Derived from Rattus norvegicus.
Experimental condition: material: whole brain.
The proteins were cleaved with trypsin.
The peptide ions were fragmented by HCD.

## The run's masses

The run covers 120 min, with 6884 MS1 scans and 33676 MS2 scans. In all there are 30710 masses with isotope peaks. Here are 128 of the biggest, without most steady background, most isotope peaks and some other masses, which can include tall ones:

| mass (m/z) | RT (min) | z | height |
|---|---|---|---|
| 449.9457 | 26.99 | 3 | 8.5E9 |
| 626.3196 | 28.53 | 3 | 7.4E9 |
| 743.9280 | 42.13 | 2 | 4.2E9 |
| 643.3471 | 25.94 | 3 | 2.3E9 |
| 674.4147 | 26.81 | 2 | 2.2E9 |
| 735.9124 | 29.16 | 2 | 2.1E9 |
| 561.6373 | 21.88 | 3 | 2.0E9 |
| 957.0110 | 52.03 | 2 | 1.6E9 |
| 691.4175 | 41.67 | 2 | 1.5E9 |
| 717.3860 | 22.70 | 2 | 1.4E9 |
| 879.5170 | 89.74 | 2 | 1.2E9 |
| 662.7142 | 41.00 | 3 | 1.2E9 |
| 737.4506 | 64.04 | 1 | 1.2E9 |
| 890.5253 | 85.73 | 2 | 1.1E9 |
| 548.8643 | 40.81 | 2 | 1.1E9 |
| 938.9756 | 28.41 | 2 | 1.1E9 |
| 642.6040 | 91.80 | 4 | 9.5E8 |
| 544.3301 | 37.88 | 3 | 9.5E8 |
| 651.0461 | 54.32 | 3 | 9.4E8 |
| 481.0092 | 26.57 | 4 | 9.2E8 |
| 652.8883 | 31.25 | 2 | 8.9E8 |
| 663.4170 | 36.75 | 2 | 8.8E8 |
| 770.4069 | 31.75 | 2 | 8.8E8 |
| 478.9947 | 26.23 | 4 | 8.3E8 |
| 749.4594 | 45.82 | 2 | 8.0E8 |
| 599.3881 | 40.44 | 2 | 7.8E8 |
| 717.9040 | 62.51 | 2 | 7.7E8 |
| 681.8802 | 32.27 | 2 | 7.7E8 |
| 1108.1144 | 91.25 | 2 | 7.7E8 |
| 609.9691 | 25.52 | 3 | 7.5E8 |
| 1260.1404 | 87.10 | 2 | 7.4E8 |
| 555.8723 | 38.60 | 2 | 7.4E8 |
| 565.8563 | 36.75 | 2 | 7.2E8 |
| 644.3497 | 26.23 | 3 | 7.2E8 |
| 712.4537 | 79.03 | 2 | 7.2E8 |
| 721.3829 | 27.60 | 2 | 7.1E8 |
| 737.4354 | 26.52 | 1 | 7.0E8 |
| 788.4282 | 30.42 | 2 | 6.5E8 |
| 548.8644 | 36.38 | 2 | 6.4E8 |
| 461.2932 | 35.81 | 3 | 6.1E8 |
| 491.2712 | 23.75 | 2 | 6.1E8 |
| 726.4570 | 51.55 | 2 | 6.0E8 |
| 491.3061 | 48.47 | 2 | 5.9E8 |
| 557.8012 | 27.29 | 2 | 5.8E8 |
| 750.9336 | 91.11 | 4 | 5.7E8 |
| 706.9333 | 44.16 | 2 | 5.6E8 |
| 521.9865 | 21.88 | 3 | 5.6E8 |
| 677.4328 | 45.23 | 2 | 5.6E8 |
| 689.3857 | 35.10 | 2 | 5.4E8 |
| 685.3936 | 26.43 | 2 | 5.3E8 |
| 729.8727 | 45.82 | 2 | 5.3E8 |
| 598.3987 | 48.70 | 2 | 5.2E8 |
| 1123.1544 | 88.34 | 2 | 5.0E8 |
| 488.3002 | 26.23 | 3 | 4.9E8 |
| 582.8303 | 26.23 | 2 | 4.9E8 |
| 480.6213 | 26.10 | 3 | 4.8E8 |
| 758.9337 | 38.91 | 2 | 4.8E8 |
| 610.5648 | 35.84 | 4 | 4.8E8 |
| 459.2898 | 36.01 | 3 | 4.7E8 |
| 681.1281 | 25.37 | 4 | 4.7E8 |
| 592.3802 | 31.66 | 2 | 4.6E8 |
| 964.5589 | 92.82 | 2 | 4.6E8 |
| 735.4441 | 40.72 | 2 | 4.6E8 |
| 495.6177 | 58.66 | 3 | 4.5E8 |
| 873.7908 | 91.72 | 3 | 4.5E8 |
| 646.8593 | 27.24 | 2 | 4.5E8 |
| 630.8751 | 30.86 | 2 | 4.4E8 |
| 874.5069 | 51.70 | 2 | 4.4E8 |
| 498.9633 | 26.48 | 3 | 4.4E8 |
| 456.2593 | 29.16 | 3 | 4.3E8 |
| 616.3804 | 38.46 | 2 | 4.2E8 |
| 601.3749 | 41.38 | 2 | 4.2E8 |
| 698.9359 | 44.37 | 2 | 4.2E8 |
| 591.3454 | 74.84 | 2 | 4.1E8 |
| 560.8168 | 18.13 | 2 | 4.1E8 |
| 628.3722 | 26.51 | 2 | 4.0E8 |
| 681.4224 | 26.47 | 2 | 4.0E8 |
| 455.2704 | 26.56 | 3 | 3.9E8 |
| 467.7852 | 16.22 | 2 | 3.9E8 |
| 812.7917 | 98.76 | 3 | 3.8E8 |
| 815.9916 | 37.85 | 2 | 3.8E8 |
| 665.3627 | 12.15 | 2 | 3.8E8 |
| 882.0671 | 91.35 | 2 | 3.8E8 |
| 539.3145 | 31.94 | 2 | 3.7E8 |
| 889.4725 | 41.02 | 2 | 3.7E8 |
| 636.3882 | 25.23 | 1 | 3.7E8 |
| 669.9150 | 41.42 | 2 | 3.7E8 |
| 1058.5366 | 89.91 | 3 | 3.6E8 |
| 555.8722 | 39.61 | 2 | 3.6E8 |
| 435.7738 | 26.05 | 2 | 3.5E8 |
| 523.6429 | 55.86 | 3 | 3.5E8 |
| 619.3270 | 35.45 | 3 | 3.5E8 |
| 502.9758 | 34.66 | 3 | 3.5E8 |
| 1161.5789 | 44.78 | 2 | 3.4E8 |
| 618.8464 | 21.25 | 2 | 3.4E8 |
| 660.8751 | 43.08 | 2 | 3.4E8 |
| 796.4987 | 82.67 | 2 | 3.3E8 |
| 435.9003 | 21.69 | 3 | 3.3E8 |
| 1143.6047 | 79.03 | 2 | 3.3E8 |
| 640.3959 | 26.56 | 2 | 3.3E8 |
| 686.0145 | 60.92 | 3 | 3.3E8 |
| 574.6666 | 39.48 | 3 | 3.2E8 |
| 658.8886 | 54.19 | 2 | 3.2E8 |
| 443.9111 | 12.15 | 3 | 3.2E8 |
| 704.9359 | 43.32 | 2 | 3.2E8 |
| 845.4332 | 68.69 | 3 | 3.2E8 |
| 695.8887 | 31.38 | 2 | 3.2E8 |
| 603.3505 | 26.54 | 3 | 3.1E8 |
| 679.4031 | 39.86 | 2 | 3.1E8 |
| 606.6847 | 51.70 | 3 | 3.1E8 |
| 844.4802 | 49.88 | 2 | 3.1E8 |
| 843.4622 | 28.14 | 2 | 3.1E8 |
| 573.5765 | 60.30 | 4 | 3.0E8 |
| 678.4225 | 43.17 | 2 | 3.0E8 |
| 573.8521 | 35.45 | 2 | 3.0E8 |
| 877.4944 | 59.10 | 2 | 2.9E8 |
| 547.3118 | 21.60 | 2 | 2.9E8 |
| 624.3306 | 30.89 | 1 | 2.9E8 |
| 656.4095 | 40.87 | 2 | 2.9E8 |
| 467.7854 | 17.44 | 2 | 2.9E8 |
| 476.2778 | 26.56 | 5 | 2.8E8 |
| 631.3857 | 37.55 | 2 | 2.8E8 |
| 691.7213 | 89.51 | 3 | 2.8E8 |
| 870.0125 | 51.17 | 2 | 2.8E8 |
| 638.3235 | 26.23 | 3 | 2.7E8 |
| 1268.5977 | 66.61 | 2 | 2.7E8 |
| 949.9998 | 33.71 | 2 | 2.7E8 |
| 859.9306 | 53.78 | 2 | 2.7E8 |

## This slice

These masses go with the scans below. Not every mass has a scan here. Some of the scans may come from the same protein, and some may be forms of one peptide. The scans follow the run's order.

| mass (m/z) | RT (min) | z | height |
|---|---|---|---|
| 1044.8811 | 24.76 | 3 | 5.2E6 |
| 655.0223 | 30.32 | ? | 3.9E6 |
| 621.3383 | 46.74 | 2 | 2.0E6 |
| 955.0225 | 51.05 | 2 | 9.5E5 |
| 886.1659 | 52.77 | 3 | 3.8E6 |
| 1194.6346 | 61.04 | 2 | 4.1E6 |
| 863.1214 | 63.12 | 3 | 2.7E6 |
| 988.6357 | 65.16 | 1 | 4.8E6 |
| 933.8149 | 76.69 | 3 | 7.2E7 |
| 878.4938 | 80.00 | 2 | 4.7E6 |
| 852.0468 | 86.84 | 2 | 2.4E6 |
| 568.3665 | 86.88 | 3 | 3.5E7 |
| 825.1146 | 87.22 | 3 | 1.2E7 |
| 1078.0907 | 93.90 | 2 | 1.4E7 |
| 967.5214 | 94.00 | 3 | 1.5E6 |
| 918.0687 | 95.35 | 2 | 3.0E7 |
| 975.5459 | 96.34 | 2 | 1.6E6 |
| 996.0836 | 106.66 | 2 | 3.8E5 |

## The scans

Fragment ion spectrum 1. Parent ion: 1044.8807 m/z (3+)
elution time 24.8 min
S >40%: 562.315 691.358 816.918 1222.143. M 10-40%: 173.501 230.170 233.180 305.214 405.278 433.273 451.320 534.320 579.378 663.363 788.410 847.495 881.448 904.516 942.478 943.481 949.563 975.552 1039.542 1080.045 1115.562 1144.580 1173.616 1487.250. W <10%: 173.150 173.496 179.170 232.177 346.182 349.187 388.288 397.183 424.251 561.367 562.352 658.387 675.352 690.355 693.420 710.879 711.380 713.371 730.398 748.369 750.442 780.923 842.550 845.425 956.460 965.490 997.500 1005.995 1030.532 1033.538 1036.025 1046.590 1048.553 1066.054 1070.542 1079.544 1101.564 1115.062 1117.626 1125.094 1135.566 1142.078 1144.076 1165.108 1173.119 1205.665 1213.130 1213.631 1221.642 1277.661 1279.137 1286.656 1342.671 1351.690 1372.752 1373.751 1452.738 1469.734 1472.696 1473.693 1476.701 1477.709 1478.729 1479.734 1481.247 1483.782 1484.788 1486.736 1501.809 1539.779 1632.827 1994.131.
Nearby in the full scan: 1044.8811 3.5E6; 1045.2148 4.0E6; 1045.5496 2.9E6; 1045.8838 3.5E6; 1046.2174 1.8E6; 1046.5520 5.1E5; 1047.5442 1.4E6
Ions assigned: {"451.32": "y1", "579.38": "y2", "693.42": "y3", "750.44": "y4", "847.50": "y5", "424.25": "y5++", "904.52": "y6", "975.55": "y7", "1046.59": "y8", "1117.63": "y9", "1372.75": "y12", "1173.12": "y21++", "1221.64": "y22++", "433.27": "b1", "562.32": "b2", "691.36": "b3", "788.41": "b4", "1039.54": "b7", "710.88": "b10++", "1632.83": "b12", "816.92": "b12++", "1079.54": "b18++", "1115.06": "b19++", "561.37": "y2-H2O", "562.35": "y2-NH3", "1483.78": "y13-NH3", "1213.13": "y22-NH3++", "1277.66": "y23-NH3++", "965.49": "b6-NH3", "1070.54": "b18-H2O++", "405.28": "a1", "534.32": "a2", "663.36": "a3", "349.19": "internal PPPG", "397.18": "internal PGNQ", "305.21": "tag ion", "1115.56": "b19++ iso1", "1213.63": "y22-NH3++ iso1", "1373.75": "y12 iso1", "1484.79": "y13-NH3 iso1"}
Candidates:
1. (+304.21)-QEEPPPGPQRPDQPASAAAGPGNQK(+304.21) 0.99
From: RCG51149 (Trir, A6IY38)

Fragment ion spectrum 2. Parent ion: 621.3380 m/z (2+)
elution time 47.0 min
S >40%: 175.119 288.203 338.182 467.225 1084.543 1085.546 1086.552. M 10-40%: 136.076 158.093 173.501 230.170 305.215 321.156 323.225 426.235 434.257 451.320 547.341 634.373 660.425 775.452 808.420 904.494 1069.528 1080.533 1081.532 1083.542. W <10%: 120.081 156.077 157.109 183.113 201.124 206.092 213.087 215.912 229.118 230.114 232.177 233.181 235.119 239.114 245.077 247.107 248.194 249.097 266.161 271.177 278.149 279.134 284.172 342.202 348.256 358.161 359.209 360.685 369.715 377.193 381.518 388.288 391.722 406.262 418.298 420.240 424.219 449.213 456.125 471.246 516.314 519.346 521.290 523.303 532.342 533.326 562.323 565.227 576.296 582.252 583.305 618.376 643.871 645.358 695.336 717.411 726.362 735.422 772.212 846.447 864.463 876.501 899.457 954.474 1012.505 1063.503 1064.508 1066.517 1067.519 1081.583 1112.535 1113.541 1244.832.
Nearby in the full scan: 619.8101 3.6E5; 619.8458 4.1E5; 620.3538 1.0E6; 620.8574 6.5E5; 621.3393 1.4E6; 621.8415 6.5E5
Ions assigned: {"175.12": "y1", "338.18": "y2", "467.23": "y3", "582.25": "y4", "695.34": "y5", "808.42": "y6", "434.26": "b1", "547.34": "b2", "660.43": "b3", "775.45": "b4", "904.49": "b5", "157.11": "y1-H2O", "158.09": "y1-NH3", "321.16": "y2-NH3", "449.21": "y3-H2O", "565.23": "y4-NH3", "406.26": "a1", "519.35": "a2", "876.50": "a5", "201.12": "internal LD-CO", "229.12": "internal LD", "245.08": "internal DE", "342.20": "internal LLD", "358.16": "internal LDE", "471.25": "internal LLDE", "136.08": "immonium Y", "305.22": "tag ion"}
Candidates:
1. (+304.21)-ELLDEYR 0.99
From: NADH dehydrogenase [ubiquinone] 1 alpha subcomplex subunit 13 (Yjefn3, A0ABK0LD16)

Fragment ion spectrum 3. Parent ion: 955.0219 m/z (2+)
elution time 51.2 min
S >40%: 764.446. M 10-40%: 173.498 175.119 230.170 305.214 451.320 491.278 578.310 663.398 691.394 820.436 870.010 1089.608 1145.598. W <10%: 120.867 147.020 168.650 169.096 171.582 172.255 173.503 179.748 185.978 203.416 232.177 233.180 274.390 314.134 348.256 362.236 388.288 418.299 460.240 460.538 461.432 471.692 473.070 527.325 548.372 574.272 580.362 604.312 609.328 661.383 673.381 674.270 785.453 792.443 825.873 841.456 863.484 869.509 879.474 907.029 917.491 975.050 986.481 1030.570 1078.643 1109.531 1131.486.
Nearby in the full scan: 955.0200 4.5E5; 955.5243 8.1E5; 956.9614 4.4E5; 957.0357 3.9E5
Ions assigned: {"451.32": "y1", "580.36": "y2", "764.45": "y4", "879.47": "y5", "1089.61": "y7", "362.24": "b1", "491.28": "b2", "578.31": "b3", "691.39": "b4", "820.44": "b5", "917.49": "b6", "1030.57": "b7", "1145.60": "b8", "673.38": "b4-H2O", "663.40": "a4", "792.44": "a5", "314.13": "internal PSE", "305.21": "tag ion"}
Candidates:
1. (+304.21)-GESIEPLDPSEK(+304.21) 0.99
From: Receptor tyrosine-protein kinase erbB-3 (Erbb3, Q62799)

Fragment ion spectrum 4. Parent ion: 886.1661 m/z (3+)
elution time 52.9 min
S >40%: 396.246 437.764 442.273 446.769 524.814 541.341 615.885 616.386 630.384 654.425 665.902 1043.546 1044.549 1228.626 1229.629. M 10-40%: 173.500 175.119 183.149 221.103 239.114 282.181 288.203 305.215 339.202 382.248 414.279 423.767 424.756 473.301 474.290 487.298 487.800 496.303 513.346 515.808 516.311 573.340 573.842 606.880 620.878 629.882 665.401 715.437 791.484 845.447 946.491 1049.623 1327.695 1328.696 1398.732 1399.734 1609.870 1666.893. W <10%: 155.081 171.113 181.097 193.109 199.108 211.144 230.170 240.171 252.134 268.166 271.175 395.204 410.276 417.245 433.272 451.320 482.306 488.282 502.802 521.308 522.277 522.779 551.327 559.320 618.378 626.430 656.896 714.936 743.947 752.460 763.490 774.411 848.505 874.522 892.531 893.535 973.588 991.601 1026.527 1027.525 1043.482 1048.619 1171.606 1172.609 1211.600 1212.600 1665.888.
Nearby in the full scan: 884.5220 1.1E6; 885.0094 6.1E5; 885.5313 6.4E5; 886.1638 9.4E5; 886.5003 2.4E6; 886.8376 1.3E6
Ions assigned: {"175.12": "y1", "288.20": "y2", "417.25": "y3", "488.28": "y4", "559.32": "y5", "774.41": "y7", "845.45": "y8", "946.49": "y9", "1043.55": "y10", "522.28": "y10++", "1171.61": "y11", "1228.63": "y12", "1327.70": "y13", "1398.73": "y14", "1665.89": "y17", "442.27": "b1", "541.34": "b2", "271.18": "b2++", "654.43": "b3", "791.48": "b4", "396.25": "b4++", "892.53": "b5", "446.77": "b5++", "991.60": "b6", "496.30": "b6++", "1048.62": "b7", "524.81": "b7++", "573.34": "b8++", "629.88": "b9++", "665.40": "b10++", "714.94": "b11++", "1026.53": "y10-NH3", "1211.60": "y12-NH3", "874.52": "b5-H2O", "437.76": "b5-H2O++", "973.59": "b6-H2O", "487.30": "b6-H2O++", "515.81": "b7-H2O++", "620.88": "b9-H2O++", "414.28": "a1", "513.35": "a2", "626.43": "a3", "763.49": "a4", "155.08": "internal GP", "171.11": "internal AV", "181.10": "internal PT-H2O", "183.15": "internal PI-CO", "199.11": "internal PT", "211.14": "internal PI", "221.10": "internal HT-H2O", "239.11": "internal HT", "268.17": "internal GPI", "282.18": "internal PIA", "339.20": "internal GPIA", "395.20": "internal HTVG", "305.22": "tag ion", "516.31": "b7-H2O++ iso1", "522.78": "y10++ iso1", "630.38": "b9++ iso1", "715.44": "b11++ iso1", "1027.53": "y10-NH3 iso1", "1044.55": "y10 iso1", "1172.61": "y11 iso1", "1212.60": "y12-NH3 iso1", "1229.63": "y12 iso1", "1399.73": "y14 iso1"}
Candidates:
1. (+304.21)-HVIHTVGPIAVGQPTASQAAELR 0.99
From: ADP-ribose glycohydrolase MACROD1 (Macrod1, Q8K4G6)

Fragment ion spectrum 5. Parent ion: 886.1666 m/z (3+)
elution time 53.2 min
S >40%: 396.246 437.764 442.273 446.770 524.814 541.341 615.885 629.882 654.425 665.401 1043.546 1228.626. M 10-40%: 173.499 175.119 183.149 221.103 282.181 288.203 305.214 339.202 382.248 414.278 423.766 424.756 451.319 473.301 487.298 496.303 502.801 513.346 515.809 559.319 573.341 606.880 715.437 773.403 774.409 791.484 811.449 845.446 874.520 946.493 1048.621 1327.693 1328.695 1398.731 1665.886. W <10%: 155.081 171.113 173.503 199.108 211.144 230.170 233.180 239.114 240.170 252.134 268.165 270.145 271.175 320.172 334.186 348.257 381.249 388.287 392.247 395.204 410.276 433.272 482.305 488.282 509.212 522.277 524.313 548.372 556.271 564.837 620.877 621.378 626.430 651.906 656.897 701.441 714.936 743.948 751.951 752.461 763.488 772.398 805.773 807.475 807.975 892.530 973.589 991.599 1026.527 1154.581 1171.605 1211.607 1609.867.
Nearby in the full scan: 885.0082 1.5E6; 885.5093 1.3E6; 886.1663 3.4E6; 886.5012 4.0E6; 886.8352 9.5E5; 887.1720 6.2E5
Same precursor as scan 4 and at about the same time. The peaks in common include that scan's y9, y10, y10++, y11, y12, y13, y14 and y17.
Ions assigned: {"175.12": "y1", "288.20": "y2", "488.28": "y4", "559.32": "y5", "774.41": "y7", "845.45": "y8", "946.49": "y9", "1043.55": "y10", "522.28": "y10++", "1171.61": "y11", "1228.63": "y12", "1327.69": "y13", "1398.73": "y14", "1665.89": "y17", "442.27": "b1", "541.34": "b2", "271.18": "b2++", "654.43": "b3", "791.48": "b4", "396.25": "b4++", "892.53": "b5", "446.77": "b5++", "991.60": "b6", "496.30": "b6++", "1048.62": "b7", "524.81": "b7++", "573.34": "b8++", "629.88": "b9++", "665.40": "b10++", "714.94": "b11++", "807.48": "b13++", "1026.53": "y10-NH3", "1154.58": "y11-NH3", "1211.61": "y12-NH3", "874.52": "b5-H2O", "437.76": "b5-H2O++", "973.59": "b6-H2O", "487.30": "b6-H2O++", "515.81": "b7-H2O++", "620.88": "b9-H2O++", "414.28": "a1", "513.35": "a2", "626.43": "a3", "763.49": "a4", "155.08": "internal GP", "171.11": "internal AV", "183.15": "internal PI-CO", "199.11": "internal PT", "211.14": "internal PI", "221.10": "internal HT-H2O", "239.11": "internal HT", "252.13": "internal PTA-H2O", "268.17": "internal GPI", "270.15": "internal PTA", "282.18": "internal PIA", "339.20": "internal GPIA", "381.25": "internal PIAV", "395.20": "internal HTVG", "556.27": "internal PTASQA", "305.21": "tag ion", "621.38": "b9-H2O++ iso1", "715.44": "b11++ iso1", "807.98": "b13++ iso1", "1328.70": "y13 iso1"}
Candidates:
1. (+304.21)-HVIHTVGPIAVGQPTASQAAELR 0.99
From: ADP-ribose glycohydrolase MACROD1 (Macrod1, Q8K4G6)

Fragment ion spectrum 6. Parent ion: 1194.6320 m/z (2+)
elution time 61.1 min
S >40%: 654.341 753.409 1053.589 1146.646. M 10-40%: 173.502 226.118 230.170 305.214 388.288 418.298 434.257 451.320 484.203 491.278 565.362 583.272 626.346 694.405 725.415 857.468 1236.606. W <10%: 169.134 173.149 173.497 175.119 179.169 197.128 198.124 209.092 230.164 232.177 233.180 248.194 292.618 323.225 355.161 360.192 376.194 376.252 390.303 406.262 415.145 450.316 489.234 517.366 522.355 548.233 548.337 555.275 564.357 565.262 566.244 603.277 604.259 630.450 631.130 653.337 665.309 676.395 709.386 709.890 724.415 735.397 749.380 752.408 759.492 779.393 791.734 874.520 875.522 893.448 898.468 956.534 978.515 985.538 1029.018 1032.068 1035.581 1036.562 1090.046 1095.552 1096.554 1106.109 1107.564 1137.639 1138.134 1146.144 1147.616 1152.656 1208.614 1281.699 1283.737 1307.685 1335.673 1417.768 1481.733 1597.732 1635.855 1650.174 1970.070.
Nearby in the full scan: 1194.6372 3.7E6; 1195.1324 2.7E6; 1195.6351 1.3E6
Ions assigned: {"451.32": "y1", "565.36": "y2", "694.41": "y3", "857.47": "y4", "956.53": "y5", "1053.59": "y6", "1152.66": "y7", "1281.70": "y8", "1635.86": "y11", "434.26": "b1", "491.28": "b2", "654.34": "b3", "753.41": "b4", "978.52": "b6", "1107.56": "b7", "1236.61": "b8", "1335.67": "b9", "548.34": "y2-NH3", "676.40": "y3-H2O", "1035.58": "y6-H2O", "1036.56": "y6-NH3", "735.40": "b4-H2O", "406.26": "a1", "626.35": "a3", "725.42": "a4", "1208.61": "a8", "1307.69": "a9", "169.13": "internal VP-CO", "197.13": "internal VP", "198.12": "internal PQ-CO", "226.12": "internal PQ", "355.16": "internal PQE", "360.19": "internal YVP", "484.20": "internal PQEE", "489.23": "internal PVYE", "583.27": "internal PQEEV", "603.28": "internal PVYEN", "305.21": "tag ion"}
Candidates:
1. (+304.21)-EGYVPQEEVPVYENK(+304.21) 0.99
From: PYM homolog 1, exon junction complex associated factor (Pym1, A0ABK0LHF8)

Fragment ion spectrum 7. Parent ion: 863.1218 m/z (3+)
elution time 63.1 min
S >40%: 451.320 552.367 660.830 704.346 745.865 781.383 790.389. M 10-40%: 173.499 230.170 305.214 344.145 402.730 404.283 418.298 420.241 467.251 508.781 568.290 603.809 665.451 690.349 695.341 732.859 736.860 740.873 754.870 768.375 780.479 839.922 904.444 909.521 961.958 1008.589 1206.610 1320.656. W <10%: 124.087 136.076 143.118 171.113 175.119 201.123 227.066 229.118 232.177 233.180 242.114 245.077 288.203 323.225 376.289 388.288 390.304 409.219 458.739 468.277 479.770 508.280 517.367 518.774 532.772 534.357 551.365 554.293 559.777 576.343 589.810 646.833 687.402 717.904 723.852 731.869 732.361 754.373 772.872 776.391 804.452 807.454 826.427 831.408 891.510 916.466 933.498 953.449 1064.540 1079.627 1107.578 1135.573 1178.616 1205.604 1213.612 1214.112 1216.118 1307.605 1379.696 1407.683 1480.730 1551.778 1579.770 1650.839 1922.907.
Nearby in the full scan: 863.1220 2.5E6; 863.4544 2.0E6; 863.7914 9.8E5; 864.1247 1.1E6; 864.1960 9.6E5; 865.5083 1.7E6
Ions assigned: {"451.32": "y1", "552.37": "y2", "665.45": "y3", "780.48": "y4", "909.52": "y5", "1008.59": "y6", "1079.63": "y7", "420.24": "b1", "576.34": "b2", "804.45": "b4", "402.73": "b4++", "933.50": "b5", "467.25": "b5++", "1064.54": "b6", "532.77": "b6++", "1135.57": "b7", "568.29": "b7++", "1206.61": "b8", "603.81": "b8++", "1320.66": "b9", "660.83": "b9++", "1407.68": "b10", "704.35": "b10++", "754.87": "b11++", "1579.77": "b12", "790.39": "b12++", "839.92": "b13++", "904.44": "b14++", "1922.91": "b15", "961.96": "b15++", "534.36": "y2-H2O", "891.51": "y5-H2O", "916.47": "b5-NH3", "458.74": "b5-NH3++", "559.78": "b7-NH3++", "695.34": "b10-H2O++", "745.87": "b11-H2O++", "781.38": "b12-H2O++", "831.41": "b13-NH3++", "953.45": "b15-NH3++", "1107.58": "a7", "1178.62": "a8", "1379.70": "a10", "1551.78": "a12", "143.12": "internal AV-CO", "171.11": "internal AV", "201.12": "internal VE-CO", "227.07": "internal ED-H2O", "229.12": "internal VE", "245.08": "internal ED", "344.15": "internal VED", "305.21": "tag ion"}
Candidates:
1. (+304.21)-DRVEEMAANSTAVEDITK(+304.21) 0.99
From: A-kinase anchor protein 12 (Akap12, Q5QD51)

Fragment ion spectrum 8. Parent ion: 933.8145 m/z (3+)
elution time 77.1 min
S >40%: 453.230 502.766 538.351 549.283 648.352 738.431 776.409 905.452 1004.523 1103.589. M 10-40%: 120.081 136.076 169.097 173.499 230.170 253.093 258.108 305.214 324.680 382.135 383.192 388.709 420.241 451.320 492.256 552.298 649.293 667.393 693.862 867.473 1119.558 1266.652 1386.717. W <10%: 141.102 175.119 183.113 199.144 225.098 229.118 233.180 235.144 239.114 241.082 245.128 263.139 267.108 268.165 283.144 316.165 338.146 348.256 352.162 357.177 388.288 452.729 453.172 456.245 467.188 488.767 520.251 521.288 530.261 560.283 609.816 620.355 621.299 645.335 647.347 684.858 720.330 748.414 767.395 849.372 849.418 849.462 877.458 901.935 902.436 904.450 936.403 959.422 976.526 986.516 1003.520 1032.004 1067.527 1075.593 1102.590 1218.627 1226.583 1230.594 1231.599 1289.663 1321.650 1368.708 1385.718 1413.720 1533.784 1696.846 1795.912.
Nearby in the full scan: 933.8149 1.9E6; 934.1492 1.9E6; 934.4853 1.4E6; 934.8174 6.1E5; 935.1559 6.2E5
Ions assigned: {"451.32": "y1", "538.35": "y2", "667.39": "y3", "738.43": "y4", "867.47": "y5", "502.77": "y6++", "1119.56": "y7", "560.28": "y7++", "1218.63": "y8", "609.82": "y8++", "1289.66": "y9", "645.34": "y9++", "1386.72": "y10", "693.86": "y10++", "1533.78": "y11", "767.40": "y11++", "1696.85": "y12", "420.24": "b1", "549.28": "b2", "648.35": "b3", "776.41": "b4", "905.45": "b5", "1004.52": "b6", "1103.59": "b7", "1266.65": "b8", "1413.72": "b9", "1795.91": "b13", "849.46": "y5-H2O", "1368.71": "y10-H2O", "684.86": "y10-H2O++", "1003.52": "y15-H2O++", "986.52": "b6-H2O", "521.29": "a2", "620.36": "a3", "748.41": "a4", "877.46": "a5", "976.53": "a6", "1075.59": "a7", "1385.72": "a9", "141.10": "internal PA-CO", "169.10": "internal PA", "199.14": "internal VV", "225.10": "internal DH-CO", "229.12": "internal EV", "235.14": "internal VY-CO", "239.11": "internal HE-CO", "245.13": "internal FP", "253.09": "internal DH", "258.11": "internal QE", "263.14": "internal VY", "267.11": "internal HE", "268.17": "internal PAV", "316.17": "internal FPA", "338.15": "internal HEA", "352.16": "internal VDH", "357.18": "internal EVQ", "382.14": "internal DHE", "383.19": "internal PAVD", "453.17": "internal DHEA", "456.25": "internal VQEV", "467.19": "internal HEAE", "520.25": "internal PAVDH", "649.29": "internal PAVDHE", "120.08": "immonium F", "136.08": "immonium Y", "305.21": "tag ion"}
Candidates:
1. (+304.21)-DEVQEVVYFPAVDHEAESK(+304.21) 0.99
From: Secernin-1 (Scrn1, Q6AY84)

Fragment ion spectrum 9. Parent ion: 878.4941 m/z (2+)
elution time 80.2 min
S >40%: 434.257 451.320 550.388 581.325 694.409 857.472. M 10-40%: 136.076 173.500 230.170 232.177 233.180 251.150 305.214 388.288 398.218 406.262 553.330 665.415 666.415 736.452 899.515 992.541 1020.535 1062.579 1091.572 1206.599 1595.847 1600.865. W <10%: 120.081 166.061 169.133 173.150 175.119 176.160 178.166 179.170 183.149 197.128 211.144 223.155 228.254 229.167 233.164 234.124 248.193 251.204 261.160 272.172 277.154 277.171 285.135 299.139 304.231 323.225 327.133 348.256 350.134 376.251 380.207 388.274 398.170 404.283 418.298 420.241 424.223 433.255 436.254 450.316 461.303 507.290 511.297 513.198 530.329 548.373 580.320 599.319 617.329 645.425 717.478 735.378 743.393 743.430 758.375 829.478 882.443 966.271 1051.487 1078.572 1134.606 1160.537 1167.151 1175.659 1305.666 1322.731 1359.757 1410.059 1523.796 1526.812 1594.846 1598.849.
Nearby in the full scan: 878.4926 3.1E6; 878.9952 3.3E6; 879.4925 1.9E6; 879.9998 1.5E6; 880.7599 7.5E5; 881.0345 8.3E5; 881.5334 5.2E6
Ions assigned: {"451.32": "y1", "550.39": "y2", "665.42": "y3", "736.45": "y4", "899.52": "y5", "1062.58": "y6", "1175.66": "y7", "1322.73": "y8", "434.26": "b1", "581.33": "b2", "694.41": "b3", "857.47": "b4", "1020.54": "b5", "1091.57": "b6", "1206.60": "b7", "1305.67": "b8", "406.26": "a1", "553.33": "a2", "666.42": "a3", "829.48": "a4", "992.54": "a5", "233.16": "internal FI-CO", "261.16": "internal FI", "277.15": "internal IY", "299.14": "internal YY-CO", "327.13": "internal YY", "350.13": "internal YAD", "398.17": "internal YYA", "424.22": "internal FIY", "513.20": "internal YYAD", "120.08": "immonium F", "136.08": "immonium Y", "305.21": "tag ion"}
Candidates:
1. (+304.21)-EFIYYADVK(+304.21) 0.99
From: small monomeric GTPase (Rab9b, D3ZP15)

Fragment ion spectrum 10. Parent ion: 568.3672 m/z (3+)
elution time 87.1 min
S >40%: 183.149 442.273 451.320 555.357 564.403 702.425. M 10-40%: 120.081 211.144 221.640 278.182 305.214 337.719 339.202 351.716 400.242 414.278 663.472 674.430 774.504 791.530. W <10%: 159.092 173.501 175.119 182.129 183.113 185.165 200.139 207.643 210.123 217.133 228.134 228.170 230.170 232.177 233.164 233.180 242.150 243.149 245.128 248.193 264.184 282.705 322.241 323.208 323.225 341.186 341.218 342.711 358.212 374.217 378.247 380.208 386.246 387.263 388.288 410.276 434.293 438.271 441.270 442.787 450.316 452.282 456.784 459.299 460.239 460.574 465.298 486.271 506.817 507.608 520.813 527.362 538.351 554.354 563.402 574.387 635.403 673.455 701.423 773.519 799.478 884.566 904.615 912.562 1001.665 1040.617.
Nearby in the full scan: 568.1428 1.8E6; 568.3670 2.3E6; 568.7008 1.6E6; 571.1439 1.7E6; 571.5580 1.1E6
Ions assigned: {"451.32": "y1", "564.40": "y2", "282.71": "y2++", "663.47": "y3", "791.53": "y4", "904.62": "y5", "1001.67": "y6", "442.27": "b1", "221.64": "b1++", "555.36": "b2", "278.18": "b2++", "702.43": "b3", "351.72": "b3++", "799.48": "b4", "400.24": "b4++", "912.56": "b5", "456.78": "b5++", "1040.62": "b6", "520.81": "b6++", "434.29": "y1-NH3", "773.52": "y4-H2O", "774.50": "y4-NH3", "342.71": "b3-H2O++", "414.28": "a1", "527.36": "a2", "674.43": "a3", "884.57": "a5", "183.15": "internal PI-CO", "200.14": "internal QV-CO", "211.14": "internal PI", "217.13": "internal FP-CO", "228.13": "internal QV", "242.15": "internal IQ", "245.13": "internal FP", "339.20": "internal PIQ", "341.22": "internal IQV", "358.21": "internal LFP", "438.27": "internal PIQV", "486.27": "internal FPIQ", "120.08": "immonium F", "305.21": "tag ion"}
Candidates:
1. (+304.21)-HLFPIQVIK(+304.21) 0.99
From: WD repeat-containing protein 7 (Wdr7, Q9ERH3)

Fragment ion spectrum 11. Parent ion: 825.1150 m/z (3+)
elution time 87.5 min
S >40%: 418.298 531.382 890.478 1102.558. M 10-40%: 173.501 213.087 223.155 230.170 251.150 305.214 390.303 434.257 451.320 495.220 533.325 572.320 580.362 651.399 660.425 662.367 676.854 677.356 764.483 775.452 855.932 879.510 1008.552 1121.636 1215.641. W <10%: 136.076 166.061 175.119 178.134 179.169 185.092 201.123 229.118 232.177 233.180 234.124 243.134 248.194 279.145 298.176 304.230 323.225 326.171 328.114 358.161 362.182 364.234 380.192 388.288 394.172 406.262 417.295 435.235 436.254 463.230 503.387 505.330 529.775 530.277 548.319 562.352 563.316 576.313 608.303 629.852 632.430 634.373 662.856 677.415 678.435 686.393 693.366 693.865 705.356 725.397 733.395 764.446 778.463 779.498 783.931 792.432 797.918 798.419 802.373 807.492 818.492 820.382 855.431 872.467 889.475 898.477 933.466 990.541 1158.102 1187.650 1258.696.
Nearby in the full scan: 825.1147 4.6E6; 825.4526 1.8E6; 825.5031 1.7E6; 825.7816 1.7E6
Ions assigned: {"451.32": "y1", "580.36": "y2", "651.40": "y3", "764.48": "y4", "879.51": "y5", "1008.55": "y6", "1121.64": "y7", "1258.70": "y8", "629.85": "y8++", "686.39": "y9++", "792.43": "y11++", "434.26": "b1", "533.33": "b2", "662.37": "b3", "775.45": "b4", "890.48": "b5", "1102.56": "b7", "1215.64": "b8", "676.85": "b9++", "733.40": "b10++", "797.92": "b11++", "855.43": "b12++", "562.35": "y2-H2O", "990.54": "y6-H2O", "872.47": "b5-H2O", "406.26": "a1", "505.33": "a2", "634.37": "a3", "1187.65": "a8", "185.09": "internal DP-CO", "201.12": "internal VE-CO", "213.09": "internal DP", "223.16": "internal IH-CO", "229.12": "internal VE", "243.13": "internal EL", "251.15": "internal IH", "326.17": "internal LDP", "328.11": "internal DPD", "358.16": "internal ELD", "362.18": "internal HLE-H2O", "364.23": "internal IHL", "380.19": "internal HLE", "463.23": "internal PDIH", "495.22": "internal HLED", "576.31": "internal PDIHL", "705.36": "internal PDIHLE", "305.21": "tag ion", "677.36": "b9++ iso1", "798.42": "b11++ iso1"}
Candidates:
1. (+304.21)-EVELDPDIHLEDIAEK(+304.21) 0.99
From: Katanin p60 ATPase-containing subunit A-like 1 (Katnal1, Q5XIK7)

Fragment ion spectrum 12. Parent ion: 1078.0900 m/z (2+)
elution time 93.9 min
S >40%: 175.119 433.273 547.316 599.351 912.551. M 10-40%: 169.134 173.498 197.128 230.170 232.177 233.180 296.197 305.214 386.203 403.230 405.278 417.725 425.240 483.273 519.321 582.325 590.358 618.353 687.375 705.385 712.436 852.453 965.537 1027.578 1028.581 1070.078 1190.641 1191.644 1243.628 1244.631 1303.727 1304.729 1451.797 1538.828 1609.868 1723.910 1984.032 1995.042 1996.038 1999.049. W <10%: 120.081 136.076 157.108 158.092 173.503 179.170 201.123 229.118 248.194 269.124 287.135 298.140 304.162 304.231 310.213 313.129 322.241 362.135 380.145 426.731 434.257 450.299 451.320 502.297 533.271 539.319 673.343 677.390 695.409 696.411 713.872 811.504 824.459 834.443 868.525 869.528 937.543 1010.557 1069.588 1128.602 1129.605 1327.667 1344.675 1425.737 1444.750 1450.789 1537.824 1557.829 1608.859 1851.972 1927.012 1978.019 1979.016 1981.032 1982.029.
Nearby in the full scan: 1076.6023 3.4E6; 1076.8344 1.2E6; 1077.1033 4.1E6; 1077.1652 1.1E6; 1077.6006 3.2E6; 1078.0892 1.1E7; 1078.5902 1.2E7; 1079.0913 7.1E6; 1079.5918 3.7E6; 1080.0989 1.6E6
Ions assigned: {"175.12": "y1", "304.16": "y2", "403.23": "y3", "502.30": "y4", "599.35": "y5", "712.44": "y6", "811.50": "y7", "912.55": "y8", "1027.58": "y9", "1190.64": "y10", "1303.73": "y11", "1450.79": "y12", "1537.82": "y13", "1608.86": "y14", "433.27": "b1", "547.32": "b2", "618.35": "b3", "705.39": "b4", "852.45": "b5", "965.54": "b6", "1128.60": "b7", "1243.63": "b8", "1344.68": "b9", "157.11": "y1-H2O", "158.09": "y1-NH3", "287.14": "y2-NH3", "386.20": "y3-NH3", "582.33": "y5-NH3", "695.41": "y6-NH3", "1010.56": "y9-NH3", "687.38": "b4-H2O", "834.44": "b5-H2O", "1425.74": "b10-H2O", "1538.83": "b11-H2O", "405.28": "a1", "519.32": "a2", "590.36": "a3", "677.39": "a4", "824.46": "a5", "937.54": "a6", "169.13": "internal PV-CO", "197.13": "internal PV", "201.12": "internal TV", "229.12": "internal VE", "296.20": "internal PVV", "310.21": "internal VLP", "362.14": "internal YDT-H2O", "380.15": "internal YDT", "425.24": "internal PVVE", "120.08": "immonium F", "136.08": "immonium Y", "305.21": "tag ion", "1028.58": "y9 iso1", "1129.61": "b7 iso1", "1244.63": "b8 iso1"}
Candidates:
1. (+304.21)-QNASFLYDTVLPVVER 0.99
From: Exocyst complex component 8 (Exoc8, O54924)

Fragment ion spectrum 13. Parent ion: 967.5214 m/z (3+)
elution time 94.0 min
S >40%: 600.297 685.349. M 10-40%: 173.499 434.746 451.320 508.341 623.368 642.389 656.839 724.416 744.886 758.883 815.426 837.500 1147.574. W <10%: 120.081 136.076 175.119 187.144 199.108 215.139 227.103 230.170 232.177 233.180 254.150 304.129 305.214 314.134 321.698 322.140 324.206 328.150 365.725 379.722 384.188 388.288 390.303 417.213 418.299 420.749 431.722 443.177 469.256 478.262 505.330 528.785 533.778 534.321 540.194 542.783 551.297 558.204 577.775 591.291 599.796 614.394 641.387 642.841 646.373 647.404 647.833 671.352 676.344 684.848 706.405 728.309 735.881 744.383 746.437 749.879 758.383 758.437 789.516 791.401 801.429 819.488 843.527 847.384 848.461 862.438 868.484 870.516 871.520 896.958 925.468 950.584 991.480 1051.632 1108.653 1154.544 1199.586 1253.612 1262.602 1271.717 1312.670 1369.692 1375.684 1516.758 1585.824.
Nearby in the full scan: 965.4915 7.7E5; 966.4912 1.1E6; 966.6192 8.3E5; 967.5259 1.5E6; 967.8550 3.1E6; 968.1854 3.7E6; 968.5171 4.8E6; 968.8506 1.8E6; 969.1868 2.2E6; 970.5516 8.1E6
Ions assigned: {"451.32": "y1", "508.34": "y2", "623.37": "y3", "724.42": "y4", "837.50": "y5", "950.58": "y6", "1051.63": "y7", "1108.65": "y8", "1271.72": "y9", "418.30": "b1", "505.33": "b2", "642.39": "b3", "321.70": "b3++", "868.48": "b5", "434.75": "b5++", "478.26": "b6++", "542.78": "b7++", "1199.59": "b8", "600.30": "b8++", "1312.67": "b9", "656.84": "b9++", "1369.69": "b10", "685.35": "b10++", "1516.76": "b11", "758.88": "b11++", "815.43": "b12++", "896.96": "b13++", "925.47": "b14++", "706.41": "y4-H2O", "819.49": "y5-H2O", "469.26": "b6-H2O++", "533.78": "b7-H2O++", "591.29": "b8-H2O++", "647.83": "b9-H2O++", "676.34": "b10-H2O++", "749.88": "b11-H2O++", "390.30": "a1", "614.39": "a3", "187.14": "internal TI-CO", "199.11": "internal PE-CO", "215.14": "internal TI", "227.10": "internal PE", "304.13": "internal YGT-H2O", "314.13": "internal PES", "322.14": "internal YGT", "443.18": "internal PESE", "558.20": "internal PESED", "120.08": "immonium F", "136.08": "immonium Y", "305.21": "tag ion"}
Candidates:
1. (+304.21)-ISHPESEDLGFLYGTILTDGK(+304.21) 0.99
From: trans-L-3-hydroxyproline dehydratase (L3hypdh, A6HC29)

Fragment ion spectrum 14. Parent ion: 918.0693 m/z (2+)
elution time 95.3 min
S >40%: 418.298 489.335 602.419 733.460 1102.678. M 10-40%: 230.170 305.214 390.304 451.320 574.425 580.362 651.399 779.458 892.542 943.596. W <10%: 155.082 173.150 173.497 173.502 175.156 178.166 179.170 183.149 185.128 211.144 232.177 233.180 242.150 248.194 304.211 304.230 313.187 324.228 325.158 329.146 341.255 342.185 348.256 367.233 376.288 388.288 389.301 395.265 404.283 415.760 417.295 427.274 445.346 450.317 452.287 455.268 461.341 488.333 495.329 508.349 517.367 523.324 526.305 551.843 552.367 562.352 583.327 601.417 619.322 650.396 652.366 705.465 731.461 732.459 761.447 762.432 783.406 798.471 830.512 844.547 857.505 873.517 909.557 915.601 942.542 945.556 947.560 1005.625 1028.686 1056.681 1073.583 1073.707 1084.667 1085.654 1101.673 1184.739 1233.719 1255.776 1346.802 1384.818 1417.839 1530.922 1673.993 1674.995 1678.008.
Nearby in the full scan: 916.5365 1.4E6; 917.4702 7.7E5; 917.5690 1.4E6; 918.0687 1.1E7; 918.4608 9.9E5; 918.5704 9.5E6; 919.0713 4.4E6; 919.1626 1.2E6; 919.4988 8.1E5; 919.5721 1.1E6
Ions assigned: {"451.32": "y1", "580.36": "y2", "651.40": "y3", "779.46": "y4", "892.54": "y5", "1005.63": "y6", "1102.68": "y7", "551.84": "y7++", "1233.72": "y8", "1346.80": "y9", "1417.84": "y10", "418.30": "b1", "489.34": "b2", "602.42": "b3", "733.46": "b4", "830.51": "b5", "943.60": "b6", "1056.68": "b7", "1184.74": "b8", "1255.78": "b9", "1384.82": "b10", "562.35": "y2-H2O", "761.45": "y4-H2O", "762.43": "y4-NH3", "1084.67": "y7-H2O", "1085.65": "y7-NH3", "390.30": "a1", "461.34": "a2", "574.43": "a3", "705.47": "a4", "915.60": "a6", "1028.69": "a7", "909.56": "precursor-NH3++", "183.15": "internal PL-CO", "185.13": "internal AL", "211.14": "internal PL", "242.15": "internal LQ", "313.19": "internal LQA", "324.23": "internal PLL", "329.15": "internal QAE", "342.19": "internal LMP", "452.29": "internal PLLQ", "455.27": "internal LMPL", "523.32": "internal PLLQA", "652.37": "internal PLLQAE", "305.21": "tag ion"}
Candidates:
1. (+304.21)-IALMPLLQAEK(+304.21) 0.99
From: NADH dehydrogenase [ubiquinone] 1 alpha subcomplex subunit 13 (Yjefn3, A0ABK0LD16)

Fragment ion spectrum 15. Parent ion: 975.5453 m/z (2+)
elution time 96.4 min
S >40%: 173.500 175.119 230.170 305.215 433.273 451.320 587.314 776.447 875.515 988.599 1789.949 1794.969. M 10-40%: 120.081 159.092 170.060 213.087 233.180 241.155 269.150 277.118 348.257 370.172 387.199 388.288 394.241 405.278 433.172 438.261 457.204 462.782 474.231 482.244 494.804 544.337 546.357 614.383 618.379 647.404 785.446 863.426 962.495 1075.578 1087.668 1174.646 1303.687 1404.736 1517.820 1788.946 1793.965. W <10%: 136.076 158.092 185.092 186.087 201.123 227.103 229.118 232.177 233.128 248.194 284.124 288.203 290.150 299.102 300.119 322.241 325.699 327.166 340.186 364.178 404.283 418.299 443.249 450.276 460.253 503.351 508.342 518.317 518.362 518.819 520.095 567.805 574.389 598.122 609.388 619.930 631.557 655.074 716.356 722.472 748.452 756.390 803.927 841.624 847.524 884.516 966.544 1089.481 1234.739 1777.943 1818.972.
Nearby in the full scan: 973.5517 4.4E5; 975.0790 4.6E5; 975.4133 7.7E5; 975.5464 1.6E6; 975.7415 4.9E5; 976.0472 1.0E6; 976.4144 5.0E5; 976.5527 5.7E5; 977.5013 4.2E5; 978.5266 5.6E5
Ions assigned: {"175.12": "y1", "290.15": "y2", "387.20": "y3", "474.23": "y4", "587.31": "y5", "716.36": "y6", "863.43": "y7", "962.50": "y8", "1075.58": "y9", "1174.65": "y10", "1303.69": "y11", "1404.74": "y12", "1517.82": "y13", "433.27": "b1", "546.36": "b2", "647.40": "b3", "776.45": "b4", "875.52": "b5", "988.60": "b6", "1087.67": "b7", "1234.74": "b8", "158.09": "y1-NH3", "370.17": "y3-NH3", "457.20": "y4-NH3", "405.28": "a1", "518.36": "a2", "748.45": "a4", "847.52": "a5", "966.54": "precursor-H2O++", "185.09": "internal SP", "201.12": "internal LS", "213.09": "internal PD", "229.12": "internal EV", "277.12": "internal FE", "300.12": "internal SPD", "443.25": "internal LTEV", "120.08": "immonium F", "305.22": "tag ion"}
Candidates:
1. (+304.21)-QLTEVLVFELSPDR 0.99
From: Exocyst complex component 8 (Exoc8, O54924)

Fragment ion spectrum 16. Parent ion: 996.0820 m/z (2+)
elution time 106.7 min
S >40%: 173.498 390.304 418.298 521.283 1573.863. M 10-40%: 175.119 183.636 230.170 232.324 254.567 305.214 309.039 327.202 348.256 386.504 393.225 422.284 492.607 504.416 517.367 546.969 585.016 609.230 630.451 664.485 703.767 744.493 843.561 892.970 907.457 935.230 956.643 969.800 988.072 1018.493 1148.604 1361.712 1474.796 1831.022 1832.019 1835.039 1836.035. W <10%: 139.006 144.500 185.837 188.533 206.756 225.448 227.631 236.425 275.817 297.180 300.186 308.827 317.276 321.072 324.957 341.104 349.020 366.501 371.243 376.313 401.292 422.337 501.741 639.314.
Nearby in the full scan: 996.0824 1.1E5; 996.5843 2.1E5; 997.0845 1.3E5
Ions assigned: {"175.12": "y1", "393.23": "y3", "521.28": "y4", "907.46": "y8", "1148.60": "y10", "1361.71": "y12", "1474.80": "y13", "1573.86": "y14", "418.30": "b1", "517.37": "b2", "630.45": "b3", "744.49": "b4", "843.56": "b5", "956.64": "b6", "1018.49": "y9-NH3", "390.30": "a1", "327.20": "internal VLN", "305.21": "tag ion"}
Candidates:
1. (+304.21)-IVLNVIQTAVDQFAR 0.99
From: A-kinase anchor protein 12 (Akap12, Q5QD51)

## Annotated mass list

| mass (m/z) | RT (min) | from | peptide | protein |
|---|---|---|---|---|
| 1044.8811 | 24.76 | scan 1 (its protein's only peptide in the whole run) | (+304.21)-QEEPPPGPQRPDQPASAAAGPGNQK(+304.21) | Trir (rests on one peptide) |
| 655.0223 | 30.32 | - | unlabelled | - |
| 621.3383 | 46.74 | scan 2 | (+304.21)-ELLDEYR | Yjefn3 |
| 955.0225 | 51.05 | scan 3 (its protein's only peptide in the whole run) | (+304.21)-GESIEPLDPSEK(+304.21) | Erbb3 (rests on one peptide) |
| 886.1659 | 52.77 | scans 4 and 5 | (+304.21)-HVIHTVGPIAVGQPTASQAAELR | Macrod1 |
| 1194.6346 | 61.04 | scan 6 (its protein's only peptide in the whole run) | (+304.21)-EGYVPQEEVPVYENK(+304.21) | Pym1 (rests on one peptide) |
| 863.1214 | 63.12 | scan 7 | (+304.21)-DRVEEMAANSTAVEDITK(+304.21) | Akap12 |
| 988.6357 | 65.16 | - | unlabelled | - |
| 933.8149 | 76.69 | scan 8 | (+304.21)-DEVQEVVYFPAVDHEAESK(+304.21) | Scrn1 |
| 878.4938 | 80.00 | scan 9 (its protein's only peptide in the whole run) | (+304.21)-EFIYYADVK(+304.21) | Rab9b (rests on one peptide) |
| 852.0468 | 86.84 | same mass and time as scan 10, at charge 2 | (+304.21)-HLFPIQVIK(+304.21) | Wdr7 |
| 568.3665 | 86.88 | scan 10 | (+304.21)-HLFPIQVIK(+304.21) | Wdr7 |
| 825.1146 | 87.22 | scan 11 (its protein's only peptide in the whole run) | (+304.21)-EVELDPDIHLEDIAEK(+304.21) | Katnal1 (rests on one peptide) |
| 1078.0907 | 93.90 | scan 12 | (+304.21)-QNASFLYDTVLPVVER | Exoc8 |
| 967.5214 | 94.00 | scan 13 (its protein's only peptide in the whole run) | (+304.21)-ISHPESEDLGFLYGTILTDGK(+304.21) | L3hypdh (rests on one peptide) |
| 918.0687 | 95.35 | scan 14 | (+304.21)-IALMPLLQAEK(+304.21) | Yjefn3 |
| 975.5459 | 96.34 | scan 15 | (+304.21)-QLTEVLVFELSPDR | Exoc8 |
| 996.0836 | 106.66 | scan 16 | (+304.21)-IVLNVIQTAVDQFAR | Akap12 |

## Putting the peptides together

- Scans 2 and 14: 2 peptides of NADH dehydrogenase [ubiquinone] 1 alpha subcomplex subunit 13 (Yjefn3, A0ABK0LD16). These scans cover residues 69-79 and 152-158 of its 312 residues.
- Scans 7 and 16: 2 peptides of A-kinase anchor protein 12 (Akap12, Q5QD51). These scans cover residues 101-118 and 1506-1520 of its 1687 residues.
- Scans 12 and 15: 2 peptides of Exocyst complex component 8 (Exoc8, O54924). These scans cover residues 380-393 and 667-682 of its 716 residues.